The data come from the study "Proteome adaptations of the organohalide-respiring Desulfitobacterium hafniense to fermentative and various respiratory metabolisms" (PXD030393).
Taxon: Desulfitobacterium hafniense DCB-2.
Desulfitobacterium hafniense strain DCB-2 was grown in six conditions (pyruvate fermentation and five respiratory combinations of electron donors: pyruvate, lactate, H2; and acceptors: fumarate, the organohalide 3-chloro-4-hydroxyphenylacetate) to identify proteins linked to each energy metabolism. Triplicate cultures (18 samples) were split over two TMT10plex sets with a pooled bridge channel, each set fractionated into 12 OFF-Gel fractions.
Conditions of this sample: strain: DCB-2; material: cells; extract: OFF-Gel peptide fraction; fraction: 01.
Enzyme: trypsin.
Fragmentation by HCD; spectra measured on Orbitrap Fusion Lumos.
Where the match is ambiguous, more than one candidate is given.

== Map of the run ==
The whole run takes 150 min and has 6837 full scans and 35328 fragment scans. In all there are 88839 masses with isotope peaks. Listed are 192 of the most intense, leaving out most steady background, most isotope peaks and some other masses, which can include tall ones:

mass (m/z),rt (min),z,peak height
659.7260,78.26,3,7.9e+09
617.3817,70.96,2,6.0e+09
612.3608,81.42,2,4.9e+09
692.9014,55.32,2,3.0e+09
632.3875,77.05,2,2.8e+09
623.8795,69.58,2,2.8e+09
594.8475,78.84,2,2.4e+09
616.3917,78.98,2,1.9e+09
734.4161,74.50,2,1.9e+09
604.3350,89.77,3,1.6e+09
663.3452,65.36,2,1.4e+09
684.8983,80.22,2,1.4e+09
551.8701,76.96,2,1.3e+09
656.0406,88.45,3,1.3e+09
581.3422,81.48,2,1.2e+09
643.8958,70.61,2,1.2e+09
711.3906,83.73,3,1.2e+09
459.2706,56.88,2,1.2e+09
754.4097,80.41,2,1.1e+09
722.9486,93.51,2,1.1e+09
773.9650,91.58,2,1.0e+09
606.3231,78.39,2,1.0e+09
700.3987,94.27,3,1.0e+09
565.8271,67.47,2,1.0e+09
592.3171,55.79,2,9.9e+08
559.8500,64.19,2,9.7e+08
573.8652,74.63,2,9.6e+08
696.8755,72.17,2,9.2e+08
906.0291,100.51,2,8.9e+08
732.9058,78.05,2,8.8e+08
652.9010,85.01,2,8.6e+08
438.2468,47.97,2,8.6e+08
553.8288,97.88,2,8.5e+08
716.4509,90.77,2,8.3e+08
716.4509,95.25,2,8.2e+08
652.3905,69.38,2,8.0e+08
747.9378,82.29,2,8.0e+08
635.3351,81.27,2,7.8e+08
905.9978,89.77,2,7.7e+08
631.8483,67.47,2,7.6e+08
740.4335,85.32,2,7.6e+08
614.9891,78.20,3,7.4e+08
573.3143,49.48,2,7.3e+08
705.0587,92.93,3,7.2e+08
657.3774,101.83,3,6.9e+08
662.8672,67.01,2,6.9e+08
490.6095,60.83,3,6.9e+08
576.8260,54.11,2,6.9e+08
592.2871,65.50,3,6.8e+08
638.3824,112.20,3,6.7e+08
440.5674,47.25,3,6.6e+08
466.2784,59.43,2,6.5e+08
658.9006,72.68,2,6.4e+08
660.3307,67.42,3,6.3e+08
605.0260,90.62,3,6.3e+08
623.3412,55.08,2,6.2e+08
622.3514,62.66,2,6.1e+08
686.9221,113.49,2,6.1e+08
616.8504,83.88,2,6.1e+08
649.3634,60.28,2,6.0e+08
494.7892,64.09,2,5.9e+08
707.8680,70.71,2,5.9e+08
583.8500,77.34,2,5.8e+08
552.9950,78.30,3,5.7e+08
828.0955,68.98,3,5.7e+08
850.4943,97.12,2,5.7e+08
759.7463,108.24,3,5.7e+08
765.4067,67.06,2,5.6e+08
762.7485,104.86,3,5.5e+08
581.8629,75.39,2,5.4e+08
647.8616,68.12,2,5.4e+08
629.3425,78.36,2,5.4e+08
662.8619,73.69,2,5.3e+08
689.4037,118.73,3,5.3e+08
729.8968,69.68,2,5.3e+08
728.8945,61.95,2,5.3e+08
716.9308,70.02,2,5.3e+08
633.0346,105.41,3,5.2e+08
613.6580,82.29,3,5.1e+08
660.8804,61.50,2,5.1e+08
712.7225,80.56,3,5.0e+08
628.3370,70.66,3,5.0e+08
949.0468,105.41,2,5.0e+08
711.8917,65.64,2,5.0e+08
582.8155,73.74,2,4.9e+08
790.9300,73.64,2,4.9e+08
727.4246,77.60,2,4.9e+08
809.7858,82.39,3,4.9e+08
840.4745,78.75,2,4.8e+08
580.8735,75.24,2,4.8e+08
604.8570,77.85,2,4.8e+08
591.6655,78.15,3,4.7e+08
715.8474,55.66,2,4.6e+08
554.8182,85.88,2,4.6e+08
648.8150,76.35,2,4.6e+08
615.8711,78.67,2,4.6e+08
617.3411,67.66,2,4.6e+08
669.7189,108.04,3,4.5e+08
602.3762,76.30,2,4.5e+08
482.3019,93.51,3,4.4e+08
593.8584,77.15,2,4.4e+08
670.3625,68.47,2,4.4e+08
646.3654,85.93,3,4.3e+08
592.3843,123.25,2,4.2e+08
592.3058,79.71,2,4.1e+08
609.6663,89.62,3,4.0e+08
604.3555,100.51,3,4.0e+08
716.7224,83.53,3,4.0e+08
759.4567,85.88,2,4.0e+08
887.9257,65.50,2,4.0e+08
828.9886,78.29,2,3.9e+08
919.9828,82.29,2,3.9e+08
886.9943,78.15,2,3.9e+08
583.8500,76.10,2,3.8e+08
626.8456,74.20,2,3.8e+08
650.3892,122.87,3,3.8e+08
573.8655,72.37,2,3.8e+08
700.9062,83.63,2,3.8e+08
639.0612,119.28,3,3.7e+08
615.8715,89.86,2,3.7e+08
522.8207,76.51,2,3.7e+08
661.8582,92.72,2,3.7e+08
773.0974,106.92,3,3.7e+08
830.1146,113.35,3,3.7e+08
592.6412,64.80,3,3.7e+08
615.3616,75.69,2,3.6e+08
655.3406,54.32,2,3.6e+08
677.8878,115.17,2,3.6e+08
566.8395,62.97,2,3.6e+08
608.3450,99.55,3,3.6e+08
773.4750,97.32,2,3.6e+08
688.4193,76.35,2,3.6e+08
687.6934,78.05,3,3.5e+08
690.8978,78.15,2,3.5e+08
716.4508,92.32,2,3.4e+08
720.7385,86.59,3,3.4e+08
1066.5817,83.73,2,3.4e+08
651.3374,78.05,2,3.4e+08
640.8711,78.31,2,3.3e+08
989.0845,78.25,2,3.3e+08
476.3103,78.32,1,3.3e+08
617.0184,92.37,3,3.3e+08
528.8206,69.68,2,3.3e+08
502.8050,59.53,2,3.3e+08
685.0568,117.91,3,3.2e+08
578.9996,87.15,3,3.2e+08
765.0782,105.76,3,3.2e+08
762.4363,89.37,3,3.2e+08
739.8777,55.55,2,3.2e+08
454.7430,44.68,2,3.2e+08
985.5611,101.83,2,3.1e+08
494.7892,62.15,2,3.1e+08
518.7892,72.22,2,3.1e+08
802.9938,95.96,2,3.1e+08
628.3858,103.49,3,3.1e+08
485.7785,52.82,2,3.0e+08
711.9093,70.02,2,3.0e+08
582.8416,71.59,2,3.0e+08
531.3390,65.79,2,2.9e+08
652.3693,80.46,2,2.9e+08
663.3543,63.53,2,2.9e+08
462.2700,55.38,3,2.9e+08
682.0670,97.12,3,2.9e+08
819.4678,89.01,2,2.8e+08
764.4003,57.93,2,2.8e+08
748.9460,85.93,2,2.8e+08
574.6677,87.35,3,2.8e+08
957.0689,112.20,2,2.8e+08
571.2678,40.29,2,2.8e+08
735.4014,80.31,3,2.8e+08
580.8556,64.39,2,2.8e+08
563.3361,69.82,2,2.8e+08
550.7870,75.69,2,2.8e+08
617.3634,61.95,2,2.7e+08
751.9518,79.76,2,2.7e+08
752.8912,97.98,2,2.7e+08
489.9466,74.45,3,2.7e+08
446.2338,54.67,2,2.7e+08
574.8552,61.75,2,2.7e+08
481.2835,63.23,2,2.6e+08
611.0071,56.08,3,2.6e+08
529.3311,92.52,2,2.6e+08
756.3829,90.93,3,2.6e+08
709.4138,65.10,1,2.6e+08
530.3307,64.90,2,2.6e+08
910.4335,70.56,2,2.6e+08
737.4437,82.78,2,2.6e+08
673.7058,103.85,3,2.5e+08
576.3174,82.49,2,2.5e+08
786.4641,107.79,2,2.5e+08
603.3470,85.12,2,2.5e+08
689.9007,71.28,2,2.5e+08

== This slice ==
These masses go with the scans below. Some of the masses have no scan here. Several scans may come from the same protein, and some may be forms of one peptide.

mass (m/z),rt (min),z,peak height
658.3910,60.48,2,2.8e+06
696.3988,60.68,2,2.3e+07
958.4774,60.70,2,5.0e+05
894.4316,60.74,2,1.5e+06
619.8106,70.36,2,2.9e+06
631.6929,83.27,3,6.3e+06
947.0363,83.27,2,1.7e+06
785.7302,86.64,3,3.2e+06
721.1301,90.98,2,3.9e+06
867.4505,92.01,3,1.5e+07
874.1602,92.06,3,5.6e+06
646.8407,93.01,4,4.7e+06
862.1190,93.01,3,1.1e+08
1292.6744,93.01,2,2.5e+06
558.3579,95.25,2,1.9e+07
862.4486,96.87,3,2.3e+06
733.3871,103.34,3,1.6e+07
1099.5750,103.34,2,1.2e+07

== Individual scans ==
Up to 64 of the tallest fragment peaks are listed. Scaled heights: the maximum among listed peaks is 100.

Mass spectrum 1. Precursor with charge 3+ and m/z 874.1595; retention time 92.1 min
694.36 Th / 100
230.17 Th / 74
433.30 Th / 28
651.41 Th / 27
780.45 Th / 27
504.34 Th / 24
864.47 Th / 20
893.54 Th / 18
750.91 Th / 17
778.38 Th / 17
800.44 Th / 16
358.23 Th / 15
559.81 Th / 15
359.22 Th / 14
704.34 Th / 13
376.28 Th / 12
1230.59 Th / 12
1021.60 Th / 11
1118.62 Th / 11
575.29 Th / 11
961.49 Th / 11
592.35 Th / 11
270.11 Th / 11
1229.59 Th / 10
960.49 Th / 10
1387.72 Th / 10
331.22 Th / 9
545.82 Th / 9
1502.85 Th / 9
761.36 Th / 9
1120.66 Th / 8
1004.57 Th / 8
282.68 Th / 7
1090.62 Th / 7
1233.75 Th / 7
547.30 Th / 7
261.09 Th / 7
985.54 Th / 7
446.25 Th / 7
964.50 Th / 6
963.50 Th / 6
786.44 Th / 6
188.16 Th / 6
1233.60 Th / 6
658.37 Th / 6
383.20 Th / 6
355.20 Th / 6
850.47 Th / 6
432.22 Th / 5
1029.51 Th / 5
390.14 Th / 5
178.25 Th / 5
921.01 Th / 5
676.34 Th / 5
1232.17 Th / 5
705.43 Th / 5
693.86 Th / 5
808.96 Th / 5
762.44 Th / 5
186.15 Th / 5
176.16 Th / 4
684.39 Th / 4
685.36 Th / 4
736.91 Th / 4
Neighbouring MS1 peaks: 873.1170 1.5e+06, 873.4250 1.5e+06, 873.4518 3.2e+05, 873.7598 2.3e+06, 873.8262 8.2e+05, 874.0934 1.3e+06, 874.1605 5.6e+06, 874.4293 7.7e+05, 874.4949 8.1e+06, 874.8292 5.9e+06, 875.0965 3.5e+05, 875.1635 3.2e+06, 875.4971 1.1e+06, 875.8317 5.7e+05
Assignment: [+229.1629]-ESEEGK[+229.1629]PGDIVQIEFAGK[+229.1629], probability 99%
Protein: Peptidase U32 (Dhaf_0229, B8G0M8)
Peak labels:
230.17,tag ion
270.11,int. PGD
331.22,a1
359.22,b1
376.28,y1
383.20,int. PGDI
433.30,y2
446.25,b2
504.34,y3
547.30,a3
559.81,b6++
575.29,b3
651.41,y4
676.34,a4
685.36,b9-H2O++
694.36,b9++
704.34,b4
750.91,b10++
761.36,b5
762.44,y5-H2O
780.45,y5
800.44,b11++
864.47,b12++
893.54,y6
921.01,b13++
985.54,b14++
1004.57,y7-NH3
1021.60,y7
1090.62,a6
1118.62,b6
1120.66,y8
1233.75,y9
1387.72,b9
1502.85,y12

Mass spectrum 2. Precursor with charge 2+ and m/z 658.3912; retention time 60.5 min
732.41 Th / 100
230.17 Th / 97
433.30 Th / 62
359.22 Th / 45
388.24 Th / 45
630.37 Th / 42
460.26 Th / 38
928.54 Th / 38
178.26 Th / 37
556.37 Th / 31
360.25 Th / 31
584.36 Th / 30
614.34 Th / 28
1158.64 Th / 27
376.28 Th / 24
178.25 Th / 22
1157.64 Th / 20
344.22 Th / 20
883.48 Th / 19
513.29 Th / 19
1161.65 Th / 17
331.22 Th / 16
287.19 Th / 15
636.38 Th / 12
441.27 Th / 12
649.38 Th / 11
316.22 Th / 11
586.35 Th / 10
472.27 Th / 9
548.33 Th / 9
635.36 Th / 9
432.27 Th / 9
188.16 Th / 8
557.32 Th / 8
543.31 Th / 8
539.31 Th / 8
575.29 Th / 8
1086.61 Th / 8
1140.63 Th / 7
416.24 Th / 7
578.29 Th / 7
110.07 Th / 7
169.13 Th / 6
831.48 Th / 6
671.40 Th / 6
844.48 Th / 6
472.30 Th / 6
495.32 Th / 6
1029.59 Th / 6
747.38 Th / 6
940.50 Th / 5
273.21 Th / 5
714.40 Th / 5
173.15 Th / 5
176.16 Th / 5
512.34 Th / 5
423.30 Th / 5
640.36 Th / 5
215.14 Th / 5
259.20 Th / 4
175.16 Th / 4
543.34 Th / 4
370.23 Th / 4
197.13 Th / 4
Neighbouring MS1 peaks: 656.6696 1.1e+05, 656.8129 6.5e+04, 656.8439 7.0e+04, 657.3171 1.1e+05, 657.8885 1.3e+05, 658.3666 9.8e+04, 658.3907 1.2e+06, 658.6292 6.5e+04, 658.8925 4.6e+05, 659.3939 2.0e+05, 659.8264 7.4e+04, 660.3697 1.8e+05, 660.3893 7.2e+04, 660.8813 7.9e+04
Assignment: [+229.1629]-GTPVPSDGK[+229.1629], probability 99%
Protein: Uncharacterized protein (Dhaf_3035, B8FZZ7)
Peak labels:
230.17,tag ion
259.20,a1
287.19,b1
360.25,a2
370.23,b2-H2O
376.28,y1
388.24,b2
433.30,y2
548.33,y3
556.37,a4
584.36,b4
635.36,y4
649.38,parent-H2O++
714.40,y5-H2O
732.41,y5
831.48,y6
883.48,b7
928.54,y7
940.50,b8
1029.59,y8

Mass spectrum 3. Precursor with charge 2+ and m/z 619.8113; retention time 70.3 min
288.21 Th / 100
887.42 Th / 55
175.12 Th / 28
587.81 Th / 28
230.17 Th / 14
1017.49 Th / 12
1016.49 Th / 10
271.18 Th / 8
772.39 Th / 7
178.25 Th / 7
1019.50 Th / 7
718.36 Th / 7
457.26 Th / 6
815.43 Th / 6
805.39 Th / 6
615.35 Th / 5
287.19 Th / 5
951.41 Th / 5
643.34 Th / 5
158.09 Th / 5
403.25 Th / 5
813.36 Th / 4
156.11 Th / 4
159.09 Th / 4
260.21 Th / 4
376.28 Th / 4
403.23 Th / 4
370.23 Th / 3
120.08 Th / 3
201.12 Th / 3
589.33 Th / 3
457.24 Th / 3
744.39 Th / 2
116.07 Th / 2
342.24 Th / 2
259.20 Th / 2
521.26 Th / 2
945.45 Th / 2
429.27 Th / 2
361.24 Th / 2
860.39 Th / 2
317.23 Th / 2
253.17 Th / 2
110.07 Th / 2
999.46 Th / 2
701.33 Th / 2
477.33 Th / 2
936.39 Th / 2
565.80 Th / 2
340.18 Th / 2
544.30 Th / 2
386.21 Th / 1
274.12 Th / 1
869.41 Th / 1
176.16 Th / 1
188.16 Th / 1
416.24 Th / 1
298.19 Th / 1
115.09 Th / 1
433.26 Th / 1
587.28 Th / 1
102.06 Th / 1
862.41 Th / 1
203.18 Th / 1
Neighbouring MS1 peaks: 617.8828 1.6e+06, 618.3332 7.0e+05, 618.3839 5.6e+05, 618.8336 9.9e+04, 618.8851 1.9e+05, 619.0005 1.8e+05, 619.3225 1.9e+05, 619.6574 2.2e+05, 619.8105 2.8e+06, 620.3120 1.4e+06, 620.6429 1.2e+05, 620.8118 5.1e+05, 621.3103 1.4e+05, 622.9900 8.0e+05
Assignment: [+229.1629]-GM[+15.9949]SWEDIR, probability 99%
Protein: Peptidase U32 (Dhaf_0229, B8G0M8)
Peak labels:
102.06,immonium E
158.09,y1-NH3
159.09,immonium W
175.12,y1
230.17,tag ion
259.20,a1
271.18,y2-NH3
274.12,int. SW
287.19,b1
288.21,y2
370.23,b2-CH4SO
386.21,y3-NH3
403.23,y3
457.26,b3-CH4SO
521.26,b3
587.81,parent-CH4SO++
643.34,b4-CH4SO
701.33,y5-NH3
718.36,y5
772.39,b5-CH4SO
805.39,y6
887.42,b6-CH4SO
951.41,b6

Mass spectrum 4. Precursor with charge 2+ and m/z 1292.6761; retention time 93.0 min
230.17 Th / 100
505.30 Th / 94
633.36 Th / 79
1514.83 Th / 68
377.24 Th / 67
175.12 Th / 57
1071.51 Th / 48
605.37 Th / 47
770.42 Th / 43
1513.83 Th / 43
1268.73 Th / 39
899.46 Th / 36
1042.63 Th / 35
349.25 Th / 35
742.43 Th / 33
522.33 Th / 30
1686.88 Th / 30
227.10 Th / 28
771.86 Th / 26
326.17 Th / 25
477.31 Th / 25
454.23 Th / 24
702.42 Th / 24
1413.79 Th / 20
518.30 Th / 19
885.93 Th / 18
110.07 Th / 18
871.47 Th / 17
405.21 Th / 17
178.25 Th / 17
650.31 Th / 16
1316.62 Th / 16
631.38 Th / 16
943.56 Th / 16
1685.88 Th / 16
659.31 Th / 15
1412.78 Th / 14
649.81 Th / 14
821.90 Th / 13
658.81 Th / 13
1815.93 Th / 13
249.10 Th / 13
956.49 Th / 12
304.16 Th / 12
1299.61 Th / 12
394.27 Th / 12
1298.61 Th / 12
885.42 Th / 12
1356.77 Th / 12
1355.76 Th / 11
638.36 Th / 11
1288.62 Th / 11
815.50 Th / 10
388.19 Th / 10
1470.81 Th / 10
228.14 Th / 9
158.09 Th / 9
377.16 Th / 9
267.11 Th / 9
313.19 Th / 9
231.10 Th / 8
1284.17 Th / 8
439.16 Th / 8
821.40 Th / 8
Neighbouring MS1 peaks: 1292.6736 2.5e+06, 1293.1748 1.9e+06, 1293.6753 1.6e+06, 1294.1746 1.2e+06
Assignment: [+229.1629]-FQQHEGDTGSPEVQIALLTER, probability 99%
Protein: Small ribosomal subunit protein uS15 (rpsO, Q24UJ1)
Peak labels:
110.07,immonium H
158.09,y1-NH3
175.12,y1
227.10,int. PE
228.14,int. VQ
230.17,tag ion
231.10,int. TE
249.10,int. HE-H2O
267.11,int. HE
304.16,y2
313.19,int. QIA
326.17,int. PEV
349.25,a1
377.24,b1
388.19,y3-NH3
405.21,y3
439.16,int. HEGD
454.23,int. PEVQ
477.31,a2
505.30,b2
518.30,y4
605.37,a3
631.38,y5
633.36,b3
638.36,int. PEVQIA
649.81,b10-H2O++
650.31,b10-H2O++ isotope
658.81,b10++
659.31,b10++ isotope
702.42,y6
742.43,a4
770.42,b4
771.86,b12++
815.50,y7
821.40,b13++
821.90,b13++ isotope
871.47,a5
885.42,b14++
885.93,b14++ isotope
899.46,b5
943.56,y8
956.49,b6
1042.63,y9
1071.51,b7
1268.73,y11
1284.17,parent-NH3++
1288.62,a10
1298.61,b10-H2O
1299.61,b10-H2O isotope
1316.62,b10
1355.76,y12
1356.77,y12 isotope
1412.78,y13
1413.79,y13 isotope
1513.83,y14
1514.83,y14 isotope
1685.88,y16
1686.88,y16 isotope

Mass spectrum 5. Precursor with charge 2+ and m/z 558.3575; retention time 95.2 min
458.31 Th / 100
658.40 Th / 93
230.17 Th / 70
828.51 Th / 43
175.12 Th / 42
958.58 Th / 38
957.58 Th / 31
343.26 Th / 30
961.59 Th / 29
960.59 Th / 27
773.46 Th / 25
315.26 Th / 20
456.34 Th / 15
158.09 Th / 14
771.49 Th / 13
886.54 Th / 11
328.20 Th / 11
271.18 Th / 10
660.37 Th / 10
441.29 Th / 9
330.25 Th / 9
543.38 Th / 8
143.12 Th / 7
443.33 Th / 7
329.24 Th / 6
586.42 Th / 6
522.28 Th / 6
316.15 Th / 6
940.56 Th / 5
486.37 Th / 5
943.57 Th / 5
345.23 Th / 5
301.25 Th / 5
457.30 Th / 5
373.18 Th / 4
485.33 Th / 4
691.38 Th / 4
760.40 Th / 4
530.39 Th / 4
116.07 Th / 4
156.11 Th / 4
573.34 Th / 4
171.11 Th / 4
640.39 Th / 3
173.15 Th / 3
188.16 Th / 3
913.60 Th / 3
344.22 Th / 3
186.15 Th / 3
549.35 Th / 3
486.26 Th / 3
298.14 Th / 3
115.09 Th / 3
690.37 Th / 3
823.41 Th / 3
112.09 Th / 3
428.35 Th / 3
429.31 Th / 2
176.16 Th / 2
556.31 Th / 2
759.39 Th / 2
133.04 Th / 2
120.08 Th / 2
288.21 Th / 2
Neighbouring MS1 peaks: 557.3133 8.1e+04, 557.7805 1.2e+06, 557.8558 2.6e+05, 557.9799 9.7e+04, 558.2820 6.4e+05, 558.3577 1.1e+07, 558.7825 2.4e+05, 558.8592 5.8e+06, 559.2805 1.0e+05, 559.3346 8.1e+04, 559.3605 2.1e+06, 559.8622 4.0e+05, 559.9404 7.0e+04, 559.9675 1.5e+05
Assignment: [+229.1629]-IISDLGLR, probability 99%
Protein: Small ribosomal subunit protein uS15 (rpsO, Q24UJ1)
Peak labels:
112.09,immonium R-NH3
143.12,int. LG-CO
158.09,y1-NH3
171.11,int. LG
175.12,y1
230.17,tag ion
271.18,y2-NH3
288.21,y2
298.14,int. ISD-H2O
315.26,a1
316.15,int. ISD
328.20,y3-NH3
343.26,b1
345.23,y3
373.18,int. SDLG
428.35,a2
441.29,y4-NH3
456.34,b2
458.31,y4
543.38,b3
549.35,parent-H2O++
556.31,y5-NH3
573.34,y5
640.39,b4-H2O
658.40,b4
660.37,y6
771.49,b5
773.46,y7
828.51,b6

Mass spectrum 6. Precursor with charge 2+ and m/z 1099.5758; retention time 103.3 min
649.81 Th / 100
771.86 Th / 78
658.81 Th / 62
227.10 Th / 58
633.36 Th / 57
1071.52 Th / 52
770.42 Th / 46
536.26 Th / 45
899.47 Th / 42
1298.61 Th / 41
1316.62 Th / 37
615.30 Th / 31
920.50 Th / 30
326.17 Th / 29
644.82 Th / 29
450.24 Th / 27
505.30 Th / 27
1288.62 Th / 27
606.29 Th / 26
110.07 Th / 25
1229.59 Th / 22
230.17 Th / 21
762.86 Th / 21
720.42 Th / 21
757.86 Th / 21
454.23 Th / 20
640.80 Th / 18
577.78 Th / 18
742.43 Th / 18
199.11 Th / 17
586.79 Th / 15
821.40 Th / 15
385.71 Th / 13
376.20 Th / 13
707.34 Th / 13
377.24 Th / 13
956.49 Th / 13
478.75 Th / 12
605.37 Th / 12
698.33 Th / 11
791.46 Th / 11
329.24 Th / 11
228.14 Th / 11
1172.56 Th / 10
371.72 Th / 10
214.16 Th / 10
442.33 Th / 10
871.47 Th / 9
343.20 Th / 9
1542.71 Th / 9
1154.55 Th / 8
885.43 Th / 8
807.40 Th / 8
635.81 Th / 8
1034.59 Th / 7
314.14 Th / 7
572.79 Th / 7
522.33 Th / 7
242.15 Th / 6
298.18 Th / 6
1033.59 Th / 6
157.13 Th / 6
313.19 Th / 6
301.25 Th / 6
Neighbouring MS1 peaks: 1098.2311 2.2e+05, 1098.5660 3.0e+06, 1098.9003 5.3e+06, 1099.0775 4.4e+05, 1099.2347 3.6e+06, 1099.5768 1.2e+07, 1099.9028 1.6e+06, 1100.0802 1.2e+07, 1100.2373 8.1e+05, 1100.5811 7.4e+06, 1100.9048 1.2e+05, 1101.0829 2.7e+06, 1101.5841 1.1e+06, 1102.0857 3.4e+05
Against scan 4, the neutral mass is about 386.20 Da lighter. Shared peaks include scan 4's b5, b6, b7, b10, b10++, b12++, b13++ and b14++.
Assignment: [+229.1629]-FQQHEGDTGSPEVQIALL, probability 99%
Protein: Small ribosomal subunit protein uS15 (rpsO, Q24UJ1)
Peak labels:
110.07,immonium H
199.11,int. PE-CO
214.16,int. QI-CO
227.10,int. PE
228.14,int. VQ
230.17,tag ion
242.15,int. QI
313.19,int. QIA
314.14,int. SPE
326.17,int. PEV
377.24,b1
454.23,int. PEVQ
505.30,b2
605.37,a3
606.29,b9-H2O++
615.30,b9++
633.36,b3
649.81,b10-H2O++
658.81,b10++
698.33,b11-H2O++
707.34,b11++
742.43,a4
762.86,b12-H2O++
770.42,b4
771.86,b12++
821.40,b13++
871.47,a5
885.43,b14++
899.47,b5
956.49,b6
1071.52,b7
1154.55,b8-H2O
1172.56,b8
1229.59,b9
1288.62,a10
1298.61,b10-H2O
1316.62,b10
1542.71,b12

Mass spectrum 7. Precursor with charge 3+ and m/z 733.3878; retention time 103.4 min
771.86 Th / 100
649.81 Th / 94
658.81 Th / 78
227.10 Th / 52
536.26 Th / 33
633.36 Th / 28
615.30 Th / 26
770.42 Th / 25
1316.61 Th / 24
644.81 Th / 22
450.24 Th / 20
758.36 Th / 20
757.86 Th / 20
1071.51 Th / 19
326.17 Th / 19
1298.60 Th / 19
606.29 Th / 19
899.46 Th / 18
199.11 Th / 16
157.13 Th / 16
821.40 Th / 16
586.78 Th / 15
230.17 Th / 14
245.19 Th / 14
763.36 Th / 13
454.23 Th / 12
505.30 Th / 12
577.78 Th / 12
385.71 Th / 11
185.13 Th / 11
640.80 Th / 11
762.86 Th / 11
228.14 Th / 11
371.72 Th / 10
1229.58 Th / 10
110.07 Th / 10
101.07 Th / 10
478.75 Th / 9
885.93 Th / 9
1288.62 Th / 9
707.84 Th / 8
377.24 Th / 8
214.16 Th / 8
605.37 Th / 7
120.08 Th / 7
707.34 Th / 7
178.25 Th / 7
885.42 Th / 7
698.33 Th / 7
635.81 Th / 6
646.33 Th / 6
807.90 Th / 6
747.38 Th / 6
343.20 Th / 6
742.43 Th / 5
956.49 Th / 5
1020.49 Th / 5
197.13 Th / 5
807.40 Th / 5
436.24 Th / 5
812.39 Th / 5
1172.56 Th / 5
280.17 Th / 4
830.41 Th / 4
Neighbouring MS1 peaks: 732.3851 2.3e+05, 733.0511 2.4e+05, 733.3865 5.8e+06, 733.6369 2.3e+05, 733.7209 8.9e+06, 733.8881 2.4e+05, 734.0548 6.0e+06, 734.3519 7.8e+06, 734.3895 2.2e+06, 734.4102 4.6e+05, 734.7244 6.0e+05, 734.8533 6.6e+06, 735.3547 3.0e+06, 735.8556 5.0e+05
The same neutral mass as scan 6, in a different charge state and at about the same time. Recurring here: scan 6's b9, b9++, b10, b10++, b11++, b12++, b13++ and b14++.
Assignment: [+229.1629]-FQQHEGDTGSPEVQIALL, probability 99%
Protein: Small ribosomal subunit protein uS15 (rpsO, Q24UJ1)
Peak labels:
101.07,immonium Q
110.07,immonium H
120.08,immonium F
157.13,int. IA-CO
185.13,int. IA
199.11,int. PE-CO
227.10,int. PE
228.14,int. VQ
230.17,tag ion
245.19,y2
326.17,int. PEV
377.24,b1
385.71,b4++
450.24,b5++
454.23,int. PEVQ
478.75,b6++
505.30,b2
536.26,b7++
577.78,b8-H2O++
586.78,b8++
605.37,a3
606.29,b9-H2O++
615.30,b9++
633.36,b3
649.81,b10-H2O++
658.81,b10++
698.33,b11-H2O++
707.34,b11++
707.84,b11++ isotope
742.43,a4
762.86,b12-H2O++
763.36,b12-H2O++ isotope
770.42,b4
771.86,b12++
812.39,b13-H2O++
821.40,b13++
885.42,b14++
885.93,b14++ isotope
899.46,b5
956.49,b6
1071.51,b7
1172.56,b8
1229.58,b9
1288.62,a10
1298.60,b10-H2O
1316.61,b10

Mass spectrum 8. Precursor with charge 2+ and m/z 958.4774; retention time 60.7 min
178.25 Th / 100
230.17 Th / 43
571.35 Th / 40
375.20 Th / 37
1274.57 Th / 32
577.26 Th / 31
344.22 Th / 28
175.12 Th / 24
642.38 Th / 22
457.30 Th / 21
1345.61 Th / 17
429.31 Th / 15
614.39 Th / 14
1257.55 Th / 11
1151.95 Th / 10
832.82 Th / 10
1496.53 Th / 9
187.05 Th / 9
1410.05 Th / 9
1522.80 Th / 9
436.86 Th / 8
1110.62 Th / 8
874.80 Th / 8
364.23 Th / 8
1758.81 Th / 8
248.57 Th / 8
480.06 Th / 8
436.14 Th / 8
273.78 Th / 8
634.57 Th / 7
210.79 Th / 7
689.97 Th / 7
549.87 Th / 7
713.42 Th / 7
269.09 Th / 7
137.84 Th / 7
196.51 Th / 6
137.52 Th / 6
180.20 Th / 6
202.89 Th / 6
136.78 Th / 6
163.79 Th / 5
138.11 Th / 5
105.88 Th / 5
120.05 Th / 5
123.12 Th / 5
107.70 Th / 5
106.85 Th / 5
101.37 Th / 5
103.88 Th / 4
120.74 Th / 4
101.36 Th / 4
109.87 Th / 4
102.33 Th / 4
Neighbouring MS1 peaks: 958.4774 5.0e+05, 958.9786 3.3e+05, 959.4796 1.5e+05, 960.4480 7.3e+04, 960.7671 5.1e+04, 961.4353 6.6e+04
Assignment: [+229.1629]-NLNAPGSVQNDSDAER, probability 99%
Protein: Uncharacterized protein (Dhaf_3035, B8FZZ7)
Peak labels:
175.12,y1
230.17,tag ion
344.22,b1
375.20,y3
429.31,a2
457.30,b2
571.35,b3
577.26,y5
614.39,a4
642.38,b4
1110.62,b9
1257.55,y12-NH3
1274.57,y12
1345.61,y13

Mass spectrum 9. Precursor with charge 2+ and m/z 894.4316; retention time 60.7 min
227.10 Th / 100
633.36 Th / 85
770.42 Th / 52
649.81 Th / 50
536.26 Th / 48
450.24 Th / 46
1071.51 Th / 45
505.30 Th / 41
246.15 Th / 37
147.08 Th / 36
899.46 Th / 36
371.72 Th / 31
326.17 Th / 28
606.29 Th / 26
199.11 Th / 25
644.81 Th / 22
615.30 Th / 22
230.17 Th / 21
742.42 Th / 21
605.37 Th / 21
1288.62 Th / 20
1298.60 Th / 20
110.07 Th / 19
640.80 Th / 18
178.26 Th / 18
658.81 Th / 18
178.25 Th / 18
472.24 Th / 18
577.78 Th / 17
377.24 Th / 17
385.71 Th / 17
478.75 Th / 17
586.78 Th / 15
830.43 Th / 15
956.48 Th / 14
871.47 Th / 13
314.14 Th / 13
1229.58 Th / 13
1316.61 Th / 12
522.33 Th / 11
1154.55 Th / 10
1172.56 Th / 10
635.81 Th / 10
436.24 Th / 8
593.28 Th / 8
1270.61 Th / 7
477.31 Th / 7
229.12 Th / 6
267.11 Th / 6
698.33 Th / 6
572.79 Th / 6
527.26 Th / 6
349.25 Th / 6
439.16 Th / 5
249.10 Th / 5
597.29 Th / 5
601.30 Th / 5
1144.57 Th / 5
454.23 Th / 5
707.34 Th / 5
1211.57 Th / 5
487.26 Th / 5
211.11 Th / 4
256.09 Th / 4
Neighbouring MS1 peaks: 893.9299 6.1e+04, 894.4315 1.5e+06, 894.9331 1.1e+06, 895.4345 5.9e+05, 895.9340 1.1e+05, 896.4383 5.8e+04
Compared with scan 6, this peptide measures about 410.29 Da lighter. Shared peaks include scan 6's b6, b7, b8, b9, b9++, b10, b10++ and b11++.
Assignment: [+229.1629]-FQQHEGDTGSPEVQ, probability 99%
Protein: Small ribosomal subunit protein uS15 (rpsO, Q24UJ1)
Peak labels:
110.07,immonium H
147.08,y1
199.11,int. PE-CO
227.10,int. PE
229.12,y2-NH3
230.17,tag ion
246.15,y2
249.10,int. HE-H2O
267.11,int. HE
314.14,int. SPE
326.17,int. PEV
349.25,a1
377.24,b1
439.16,int. HEGD
454.23,y4-H2O
472.24,y4
477.31,a2
505.30,b2
527.26,b7-H2O++
536.26,b7++
577.78,b8-H2O++
586.78,b8++
605.37,a3
606.29,b9-H2O++
615.30,b9++
633.36,b3
649.81,b10-H2O++
658.81,b10++
698.33,b11-H2O++
707.34,b11++
742.42,a4
770.42,b4
871.47,a5
899.46,b5
956.48,b6
1071.51,b7
1144.57,a8
1154.55,b8-H2O
1172.56,b8
1211.57,b9-H2O
1229.58,b9
1288.62,a10
1298.60,b10-H2O
1316.61,b10

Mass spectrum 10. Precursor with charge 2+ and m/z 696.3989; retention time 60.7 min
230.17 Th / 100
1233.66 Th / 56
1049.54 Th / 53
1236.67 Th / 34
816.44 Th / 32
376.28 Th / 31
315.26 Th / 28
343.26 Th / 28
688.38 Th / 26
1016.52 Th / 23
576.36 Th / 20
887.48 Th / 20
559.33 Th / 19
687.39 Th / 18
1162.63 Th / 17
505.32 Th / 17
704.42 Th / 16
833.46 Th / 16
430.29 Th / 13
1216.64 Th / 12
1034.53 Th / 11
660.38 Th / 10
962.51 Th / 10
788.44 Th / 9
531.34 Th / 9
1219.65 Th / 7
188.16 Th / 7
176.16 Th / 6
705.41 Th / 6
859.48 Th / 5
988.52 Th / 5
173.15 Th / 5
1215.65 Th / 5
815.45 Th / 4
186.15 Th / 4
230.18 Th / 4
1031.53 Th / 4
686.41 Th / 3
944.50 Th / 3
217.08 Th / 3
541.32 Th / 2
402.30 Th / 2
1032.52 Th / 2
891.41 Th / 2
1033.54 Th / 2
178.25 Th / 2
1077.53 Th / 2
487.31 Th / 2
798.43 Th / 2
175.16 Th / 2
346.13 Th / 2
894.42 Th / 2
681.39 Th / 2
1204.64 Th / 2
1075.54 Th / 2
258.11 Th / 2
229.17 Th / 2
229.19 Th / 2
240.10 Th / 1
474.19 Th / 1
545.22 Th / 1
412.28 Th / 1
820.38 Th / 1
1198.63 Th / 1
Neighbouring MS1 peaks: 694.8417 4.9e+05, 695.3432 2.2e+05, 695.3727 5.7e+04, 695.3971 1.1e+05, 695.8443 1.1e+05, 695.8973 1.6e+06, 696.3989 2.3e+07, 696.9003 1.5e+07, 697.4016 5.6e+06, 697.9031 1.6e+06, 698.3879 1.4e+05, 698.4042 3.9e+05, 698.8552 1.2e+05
Assignment: [+229.1629]-ISEEQAEK[+229.1629], probability 99%
Protein: Peptidase U32 (Dhaf_0229, B8G0M8)
Peak labels:
217.08,int. SE
230.17,tag ion
240.10,int. EQ-H2O
258.11,int. EQ
315.26,a1
343.26,b1
346.13,int. SEE
376.28,y1
402.30,a2
412.28,b2-H2O
430.29,b2
474.19,int. SEEQ
487.31,y2-H2O
505.32,y2
531.34,a3
541.32,b3-H2O
559.33,b3
576.36,y3
660.38,a4
686.41,y4-H2O
687.39,parent-H2O++
688.38,b4
704.42,y4
788.44,a5
798.43,b5-H2O
815.45,y5-H2O
816.44,b5
833.46,y5
859.48,a6
887.48,b6
944.50,y6-H2O
962.51,y6
988.52,a7
1016.52,b7
1031.53,y7-H2O
1032.52,y7-NH3
1049.54,y7

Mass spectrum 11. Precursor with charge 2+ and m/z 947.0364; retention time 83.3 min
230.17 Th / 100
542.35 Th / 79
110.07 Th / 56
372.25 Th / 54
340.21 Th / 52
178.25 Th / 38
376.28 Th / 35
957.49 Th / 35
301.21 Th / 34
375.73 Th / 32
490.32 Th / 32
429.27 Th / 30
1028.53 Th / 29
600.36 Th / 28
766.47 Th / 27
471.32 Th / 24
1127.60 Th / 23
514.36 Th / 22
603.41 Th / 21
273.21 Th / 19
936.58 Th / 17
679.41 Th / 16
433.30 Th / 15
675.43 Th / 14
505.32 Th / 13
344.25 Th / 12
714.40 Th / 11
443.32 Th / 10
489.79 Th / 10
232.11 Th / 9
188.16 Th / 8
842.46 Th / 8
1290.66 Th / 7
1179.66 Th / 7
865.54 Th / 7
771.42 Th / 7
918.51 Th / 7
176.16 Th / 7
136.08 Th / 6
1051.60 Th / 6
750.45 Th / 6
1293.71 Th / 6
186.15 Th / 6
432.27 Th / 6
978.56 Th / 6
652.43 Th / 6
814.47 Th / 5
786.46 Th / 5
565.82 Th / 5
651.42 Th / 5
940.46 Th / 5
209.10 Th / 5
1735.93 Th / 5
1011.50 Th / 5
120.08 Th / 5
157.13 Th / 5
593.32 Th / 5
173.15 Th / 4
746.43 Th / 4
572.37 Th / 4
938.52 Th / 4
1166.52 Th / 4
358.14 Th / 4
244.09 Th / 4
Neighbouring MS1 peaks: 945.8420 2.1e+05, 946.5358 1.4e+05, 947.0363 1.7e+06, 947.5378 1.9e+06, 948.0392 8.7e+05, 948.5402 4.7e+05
Assignment: [+229.1629]-AAVENGADAVYLGGK[+229.1629], probability 99%
Protein: Peptidase U32 (Dhaf_0229, B8G0M8)
Peak labels:
136.08,immonium Y
230.17,tag ion
244.09,int. EN
273.21,a1
301.21,b1
344.25,a2
358.14,int. NGAD
372.25,b2
376.28,y1
433.30,y2
443.32,a3
471.32,b3
490.32,y3
572.37,a4
600.36,b4
603.41,y4
714.40,b5
766.47,y5
771.42,b6
814.47,a7
842.46,b7
865.54,y6
936.58,y7
938.52,parent-NH3++
940.46,b8-NH3
957.49,b8
1011.50,b9-NH3
1028.53,b9
1051.60,y8
1127.60,b10
1179.66,y10
1290.66,b11
1293.71,y11

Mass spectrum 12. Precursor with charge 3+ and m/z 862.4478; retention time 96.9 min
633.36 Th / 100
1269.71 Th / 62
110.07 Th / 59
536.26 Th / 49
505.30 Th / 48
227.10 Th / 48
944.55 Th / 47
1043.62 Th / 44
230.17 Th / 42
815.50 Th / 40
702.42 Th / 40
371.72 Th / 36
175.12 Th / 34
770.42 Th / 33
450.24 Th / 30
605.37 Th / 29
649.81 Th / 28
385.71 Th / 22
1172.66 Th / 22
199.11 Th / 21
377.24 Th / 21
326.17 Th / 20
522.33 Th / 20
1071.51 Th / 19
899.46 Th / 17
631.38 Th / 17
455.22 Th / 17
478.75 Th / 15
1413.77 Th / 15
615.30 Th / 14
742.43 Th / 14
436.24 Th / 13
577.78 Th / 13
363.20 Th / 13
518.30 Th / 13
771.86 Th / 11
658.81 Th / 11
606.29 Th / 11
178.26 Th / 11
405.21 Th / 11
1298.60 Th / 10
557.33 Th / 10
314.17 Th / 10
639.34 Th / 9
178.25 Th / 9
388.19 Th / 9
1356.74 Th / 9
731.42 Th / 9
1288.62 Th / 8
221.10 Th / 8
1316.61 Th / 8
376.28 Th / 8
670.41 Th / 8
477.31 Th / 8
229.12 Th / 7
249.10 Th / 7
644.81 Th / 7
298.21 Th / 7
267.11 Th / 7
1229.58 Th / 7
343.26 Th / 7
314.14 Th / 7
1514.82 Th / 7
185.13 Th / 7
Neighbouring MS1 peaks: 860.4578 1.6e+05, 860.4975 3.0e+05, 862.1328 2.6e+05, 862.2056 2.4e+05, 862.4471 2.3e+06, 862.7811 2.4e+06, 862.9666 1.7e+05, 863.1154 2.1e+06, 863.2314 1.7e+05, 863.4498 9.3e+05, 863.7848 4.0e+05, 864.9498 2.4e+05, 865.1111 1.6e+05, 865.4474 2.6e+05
Against scan 4, this peptide measures about 0.98 Da heavier. Shared peaks include that scan's b10++, b12++, y1, y3, y4, y5, y6 and y7. Moved by the same mass: scan 4's y8 to 944.55, y9 to 1043.62, y11 to 1269.71, y12 to 1356.74, y13 to 1413.77.
Assignment: [+229.1629]-FQQHEGDTGSPEVQ[+0.9840]IALLTER, probability 99%
Protein: Small ribosomal subunit protein uS15 (rpsO, Q24UJ1)
Peak labels:
110.07,immonium H
175.12,y1
185.13,int. IA
199.11,int. PE-CO
227.10,int. PE
229.12,int. EV
230.17,tag ion
249.10,int. HE-H2O
267.11,int. HE
298.21,int. IAL
314.14,int. SPE
314.17,int. Q[+0.9840]IA
326.17,int. PEV
377.24,b1
385.71,b4++
388.19,y3-NH3
405.21,y3
450.24,b5++
455.22,int. PEVQ[+0.9840]
477.31,a2
478.75,b6++
505.30,b2
518.30,y4
536.26,b7++
577.78,b8-H2O++
605.37,a3
606.29,b9-H2O++
615.30,b9++
631.38,y5
633.36,b3
639.34,int. PEVQ[+0.9840]IA
649.81,b10-H2O++
658.81,b10++
702.42,y6
742.43,a4
770.42,b4
771.86,b12++
815.50,y7
899.46,b5
944.55,y8
1043.62,y9
1071.51,b7
1172.66,y10
1229.58,b9
1269.71,y11
1288.62,a10
1298.60,b10-H2O
1316.61,b10
1356.74,y12
1413.77,y13
1514.82,y14

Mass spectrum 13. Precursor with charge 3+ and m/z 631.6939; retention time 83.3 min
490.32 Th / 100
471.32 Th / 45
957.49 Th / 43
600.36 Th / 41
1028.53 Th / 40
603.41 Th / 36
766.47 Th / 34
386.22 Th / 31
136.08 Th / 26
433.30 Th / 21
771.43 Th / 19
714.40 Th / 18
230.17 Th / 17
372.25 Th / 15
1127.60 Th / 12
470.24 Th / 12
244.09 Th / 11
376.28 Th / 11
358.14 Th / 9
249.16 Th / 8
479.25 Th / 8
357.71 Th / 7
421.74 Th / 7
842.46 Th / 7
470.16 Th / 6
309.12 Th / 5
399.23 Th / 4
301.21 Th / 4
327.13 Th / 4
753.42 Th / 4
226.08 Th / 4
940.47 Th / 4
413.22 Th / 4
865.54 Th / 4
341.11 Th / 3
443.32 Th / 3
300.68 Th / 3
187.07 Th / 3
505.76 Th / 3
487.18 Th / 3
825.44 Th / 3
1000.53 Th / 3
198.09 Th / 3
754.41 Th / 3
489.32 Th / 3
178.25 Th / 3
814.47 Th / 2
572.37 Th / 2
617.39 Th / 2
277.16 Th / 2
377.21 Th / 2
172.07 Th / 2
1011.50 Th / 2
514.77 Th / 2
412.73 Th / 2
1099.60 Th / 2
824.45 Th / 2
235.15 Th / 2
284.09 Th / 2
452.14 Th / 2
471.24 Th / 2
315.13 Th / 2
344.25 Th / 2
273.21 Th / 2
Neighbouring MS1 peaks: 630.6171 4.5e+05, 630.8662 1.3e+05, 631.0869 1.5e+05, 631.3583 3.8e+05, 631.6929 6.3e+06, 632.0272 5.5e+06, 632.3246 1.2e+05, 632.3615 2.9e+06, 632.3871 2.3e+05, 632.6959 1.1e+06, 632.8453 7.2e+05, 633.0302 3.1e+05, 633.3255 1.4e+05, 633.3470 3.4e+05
The same neutral mass as scan 11, at another charge and at about the same time. The peaks in common include scan 11's b9, b10, y1, y2, y3, y4, y5 and y6.
Assignment: [+229.1629]-AAVENGADAVYLGGK[+229.1629], probability 99%
Protein: Peptidase U32 (Dhaf_0229, B8G0M8)
Peak labels:
136.08,immonium Y
172.07,int. NG
187.07,int. AD
226.08,int. EN-H2O
230.17,tag ion
244.09,int. EN
249.16,int. YL-CO
273.21,a1
277.16,int. YL
301.21,b1
315.13,int. GADA
344.25,a2
358.14,int. NGAD
372.25,b2
376.28,y1
433.30,y2
443.32,a3
471.32,b3
490.32,y3
572.37,a4
600.36,b4
603.41,y4
714.40,b5
753.42,b6-H2O
754.41,b6-NH3
766.47,y5
771.43,b6
814.47,a7
824.45,b7-H2O
825.44,b7-NH3
842.46,b7
865.54,y6
940.47,b8-NH3
957.49,b8
1000.53,a9
1011.50,b9-NH3
1028.53,b9
1099.60,a10
1127.60,b10

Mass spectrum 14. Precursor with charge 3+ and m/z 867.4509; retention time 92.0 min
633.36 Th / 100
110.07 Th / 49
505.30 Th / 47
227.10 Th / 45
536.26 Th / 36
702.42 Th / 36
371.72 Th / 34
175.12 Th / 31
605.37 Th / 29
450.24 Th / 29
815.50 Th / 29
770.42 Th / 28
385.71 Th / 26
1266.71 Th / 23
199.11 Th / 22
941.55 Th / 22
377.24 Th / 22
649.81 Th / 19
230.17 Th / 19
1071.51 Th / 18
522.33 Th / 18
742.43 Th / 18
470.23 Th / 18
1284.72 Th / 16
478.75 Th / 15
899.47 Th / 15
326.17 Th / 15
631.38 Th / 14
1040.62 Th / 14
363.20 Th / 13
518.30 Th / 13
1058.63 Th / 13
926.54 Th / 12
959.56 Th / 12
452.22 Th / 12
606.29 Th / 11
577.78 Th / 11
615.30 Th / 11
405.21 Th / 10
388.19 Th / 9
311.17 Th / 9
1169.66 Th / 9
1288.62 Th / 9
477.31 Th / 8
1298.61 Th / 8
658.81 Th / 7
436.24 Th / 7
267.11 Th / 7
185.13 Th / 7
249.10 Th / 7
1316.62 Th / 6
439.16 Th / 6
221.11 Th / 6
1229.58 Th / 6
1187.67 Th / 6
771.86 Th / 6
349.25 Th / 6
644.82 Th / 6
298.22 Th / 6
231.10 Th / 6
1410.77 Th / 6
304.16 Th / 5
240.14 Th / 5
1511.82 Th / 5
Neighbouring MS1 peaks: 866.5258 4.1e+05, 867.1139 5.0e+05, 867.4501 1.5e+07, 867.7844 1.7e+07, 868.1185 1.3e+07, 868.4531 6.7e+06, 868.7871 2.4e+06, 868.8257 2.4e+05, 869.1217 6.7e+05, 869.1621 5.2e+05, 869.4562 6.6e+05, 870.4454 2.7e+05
Assignment: no reliable match

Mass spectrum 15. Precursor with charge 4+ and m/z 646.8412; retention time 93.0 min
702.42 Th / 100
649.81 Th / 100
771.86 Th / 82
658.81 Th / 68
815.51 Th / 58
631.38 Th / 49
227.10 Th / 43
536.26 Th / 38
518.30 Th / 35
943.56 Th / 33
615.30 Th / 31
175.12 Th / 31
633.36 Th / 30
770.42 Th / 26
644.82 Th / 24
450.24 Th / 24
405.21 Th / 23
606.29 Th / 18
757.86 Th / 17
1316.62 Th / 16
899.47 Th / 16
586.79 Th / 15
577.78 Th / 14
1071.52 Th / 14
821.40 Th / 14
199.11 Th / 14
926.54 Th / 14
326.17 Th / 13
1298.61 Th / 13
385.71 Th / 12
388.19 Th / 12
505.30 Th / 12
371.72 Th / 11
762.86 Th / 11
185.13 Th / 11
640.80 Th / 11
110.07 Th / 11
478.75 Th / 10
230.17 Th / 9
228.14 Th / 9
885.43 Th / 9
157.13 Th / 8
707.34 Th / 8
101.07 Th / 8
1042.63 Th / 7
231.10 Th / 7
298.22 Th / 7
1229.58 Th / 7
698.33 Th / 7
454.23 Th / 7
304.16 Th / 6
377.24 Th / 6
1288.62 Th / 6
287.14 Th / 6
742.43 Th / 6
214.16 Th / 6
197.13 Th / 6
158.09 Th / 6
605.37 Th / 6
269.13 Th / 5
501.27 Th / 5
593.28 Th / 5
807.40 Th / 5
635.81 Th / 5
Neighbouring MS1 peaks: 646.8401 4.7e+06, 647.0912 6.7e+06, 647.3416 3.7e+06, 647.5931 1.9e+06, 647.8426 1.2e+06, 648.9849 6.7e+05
Same neutral mass as scan 4, in a different charge state and at about the same time. Shared peaks include scan 4's y2, y3, y4, y5, y6, y7, y8 and y9.
Assignment: [+229.1629]-FQQHEGDTGSPEVQIALLTER, probability 99%
Protein: Small ribosomal subunit protein uS15 (rpsO, Q24UJ1)
Peak labels:
101.07,immonium Q
110.07,immonium H
157.13,int. IA-CO
158.09,y1-NH3
175.12,y1
185.13,int. IA
199.11,int. PE-CO
227.10,int. PE
228.14,int. VQ
230.17,tag ion
231.10,int. TE
287.14,y2-NH3
298.22,int. IAL
304.16,y2
326.17,int. PEV
377.24,b1
385.71,b4++
388.19,y3-NH3
405.21,y3
450.24,b5++
454.23,int. PEVQ
478.75,b6++
501.27,y4-NH3
505.30,b2
518.30,y4
536.26,b7++
577.78,b8-H2O++
586.79,b8++
605.37,a3
606.29,b9-H2O++
615.30,b9++
631.38,y5
633.36,b3
649.81,b10-H2O++
658.81,b10++
698.33,b11-H2O++
702.42,y6
707.34,b11++
742.43,a4
762.86,b12-H2O++
770.42,b4
771.86,b12++
815.51,y7
821.40,b13++
885.43,b14++
899.47,b5
926.54,y8-NH3
943.56,y8
1042.63,y9
1071.52,b7
1229.58,b9
1288.62,a10
1298.61,b10-H2O
1316.62,b10

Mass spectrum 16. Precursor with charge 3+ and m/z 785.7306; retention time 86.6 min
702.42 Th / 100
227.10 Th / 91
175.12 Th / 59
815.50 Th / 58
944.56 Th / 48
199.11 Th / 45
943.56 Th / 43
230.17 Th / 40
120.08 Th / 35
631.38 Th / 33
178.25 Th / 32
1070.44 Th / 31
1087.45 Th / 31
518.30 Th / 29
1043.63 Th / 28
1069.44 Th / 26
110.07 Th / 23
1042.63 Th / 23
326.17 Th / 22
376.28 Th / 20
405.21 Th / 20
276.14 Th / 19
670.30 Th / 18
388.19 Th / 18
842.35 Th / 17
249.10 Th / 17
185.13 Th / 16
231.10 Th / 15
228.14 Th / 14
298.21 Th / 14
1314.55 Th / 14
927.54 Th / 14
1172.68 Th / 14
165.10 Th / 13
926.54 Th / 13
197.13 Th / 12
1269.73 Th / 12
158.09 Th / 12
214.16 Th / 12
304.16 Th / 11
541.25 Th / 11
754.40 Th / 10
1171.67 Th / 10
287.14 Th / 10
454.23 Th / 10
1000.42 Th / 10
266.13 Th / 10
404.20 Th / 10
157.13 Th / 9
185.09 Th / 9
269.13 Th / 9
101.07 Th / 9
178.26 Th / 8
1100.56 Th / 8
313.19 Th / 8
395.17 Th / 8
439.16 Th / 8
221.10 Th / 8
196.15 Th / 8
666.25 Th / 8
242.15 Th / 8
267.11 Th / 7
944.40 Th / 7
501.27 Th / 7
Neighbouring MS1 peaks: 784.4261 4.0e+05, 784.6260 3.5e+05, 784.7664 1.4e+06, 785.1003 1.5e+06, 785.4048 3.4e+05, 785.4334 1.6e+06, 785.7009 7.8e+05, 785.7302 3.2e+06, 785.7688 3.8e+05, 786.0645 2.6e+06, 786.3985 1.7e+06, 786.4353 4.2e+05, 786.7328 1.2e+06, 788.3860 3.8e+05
Relative to scan 15, this peptide measures about 229.17 Da lighter. Recurring here: that scan's y2, y3, y4, y5, y6, y7, y8 and y9. Moved by the same mass: that scan's b2 to 276.14, b3 to 404.20, b4 to 541.25, b5 to 670.30, b7 to 842.35.
Assignment: FQQHEGDTGSPEVQIALLTER, probability 99%
Protein: Small ribosomal subunit protein uS15 (rpsO, Q24UJ1)
Peak labels:
101.07,immonium Q
110.07,immonium H
120.08,immonium F
157.13,int. IA-CO
158.09,y1-NH3
175.12,y1
185.09,int. SP
185.13,int. IA
199.11,int. PE-CO
214.16,int. QI-CO
227.10,int. PE
228.14,int. VQ
231.10,int. TE
242.15,int. QI
249.10,int. HE-H2O
266.13,int. QH
267.11,int. HE
276.14,b2
287.14,y2-NH3
298.21,int. IAL
304.16,y2
313.19,int. QIA
326.17,int. PEV
388.19,y3-NH3
395.17,int. QHE
404.20,b3
405.21,y3
439.16,int. HEGD
454.23,int. PEVQ
501.27,y4-NH3
518.30,y4
541.25,b4
631.38,y5
670.30,b5
702.42,y6
815.50,y7
842.35,b7
926.54,y8-NH3
927.54,y8-NH3 isotope
943.56,y8
944.56,y8 isotope
1000.42,b9
1042.63,y9
1043.63,y9 isotope
1069.44,b10-H2O
1070.44,b10-H2O isotope
1087.45,b10
1171.67,y10
1172.68,y10 isotope

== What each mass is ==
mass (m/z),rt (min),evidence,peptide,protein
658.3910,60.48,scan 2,[+229.1629]-GTPVPSDGK[+229.1629],Uncharacterized protein (B8FZZ7)
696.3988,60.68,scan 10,[+229.1629]-ISEEQAEK[+229.1629],Peptidase U32 (B8G0M8)
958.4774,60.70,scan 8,[+229.1629]-NLNAPGSVQNDSDAER,Uncharacterized protein (B8FZZ7)
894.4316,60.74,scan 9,[+229.1629]-FQQHEGDTGSPEVQ,rpsO
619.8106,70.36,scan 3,[+229.1629]-GM[+15.9949]SWEDIR,Peptidase U32 (B8G0M8)
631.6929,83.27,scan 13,[+229.1629]-AAVENGADAVYLGGK[+229.1629],Peptidase U32 (B8G0M8)
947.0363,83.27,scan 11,[+229.1629]-AAVENGADAVYLGGK[+229.1629],Peptidase U32 (B8G0M8)
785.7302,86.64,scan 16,FQQHEGDTGSPEVQIALLTER,rpsO
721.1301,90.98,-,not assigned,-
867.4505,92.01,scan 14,not assigned,-
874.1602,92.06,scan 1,[+229.1629]-ESEEGK[+229.1629]PGDIVQIEFAGK[+229.1629],Peptidase U32 (B8G0M8)
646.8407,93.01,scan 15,[+229.1629]-FQQHEGDTGSPEVQIALLTER,rpsO
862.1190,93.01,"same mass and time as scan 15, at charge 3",[+229.1629]-FQQHEGDTGSPEVQIALLTER,rpsO
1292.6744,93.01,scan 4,[+229.1629]-FQQHEGDTGSPEVQIALLTER,rpsO
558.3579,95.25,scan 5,[+229.1629]-IISDLGLR,rpsO
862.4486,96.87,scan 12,[+229.1629]-FQQHEGDTGSPEVQ[+0.9840]IALLTER,rpsO
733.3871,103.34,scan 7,[+229.1629]-FQQHEGDTGSPEVQIALL,rpsO
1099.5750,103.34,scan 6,[+229.1629]-FQQHEGDTGSPEVQIALL,rpsO

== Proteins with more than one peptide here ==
- Scans 1, 3, 10, 11 and 13: 4 peptides of Peptidase U32 (Dhaf_0229, B8G0M8). These scans cover residues 26-40, 379-396, 609-616 and 842-849 of its 872 residues.
- Scans 2 and 8: 2 peptides of Uncharacterized protein (Dhaf_3035, B8FZZ7). These scans cover residues 139-147 and 426-441 of its 676 residues.
- Scans 4, 5, 6, 7, 9, 12, 15 and 16: 4 peptides of Small ribosomal subunit protein uS15 (rpsO, Q24UJ1). These scans cover residues 14-34 and 80-87 of its 88 residues.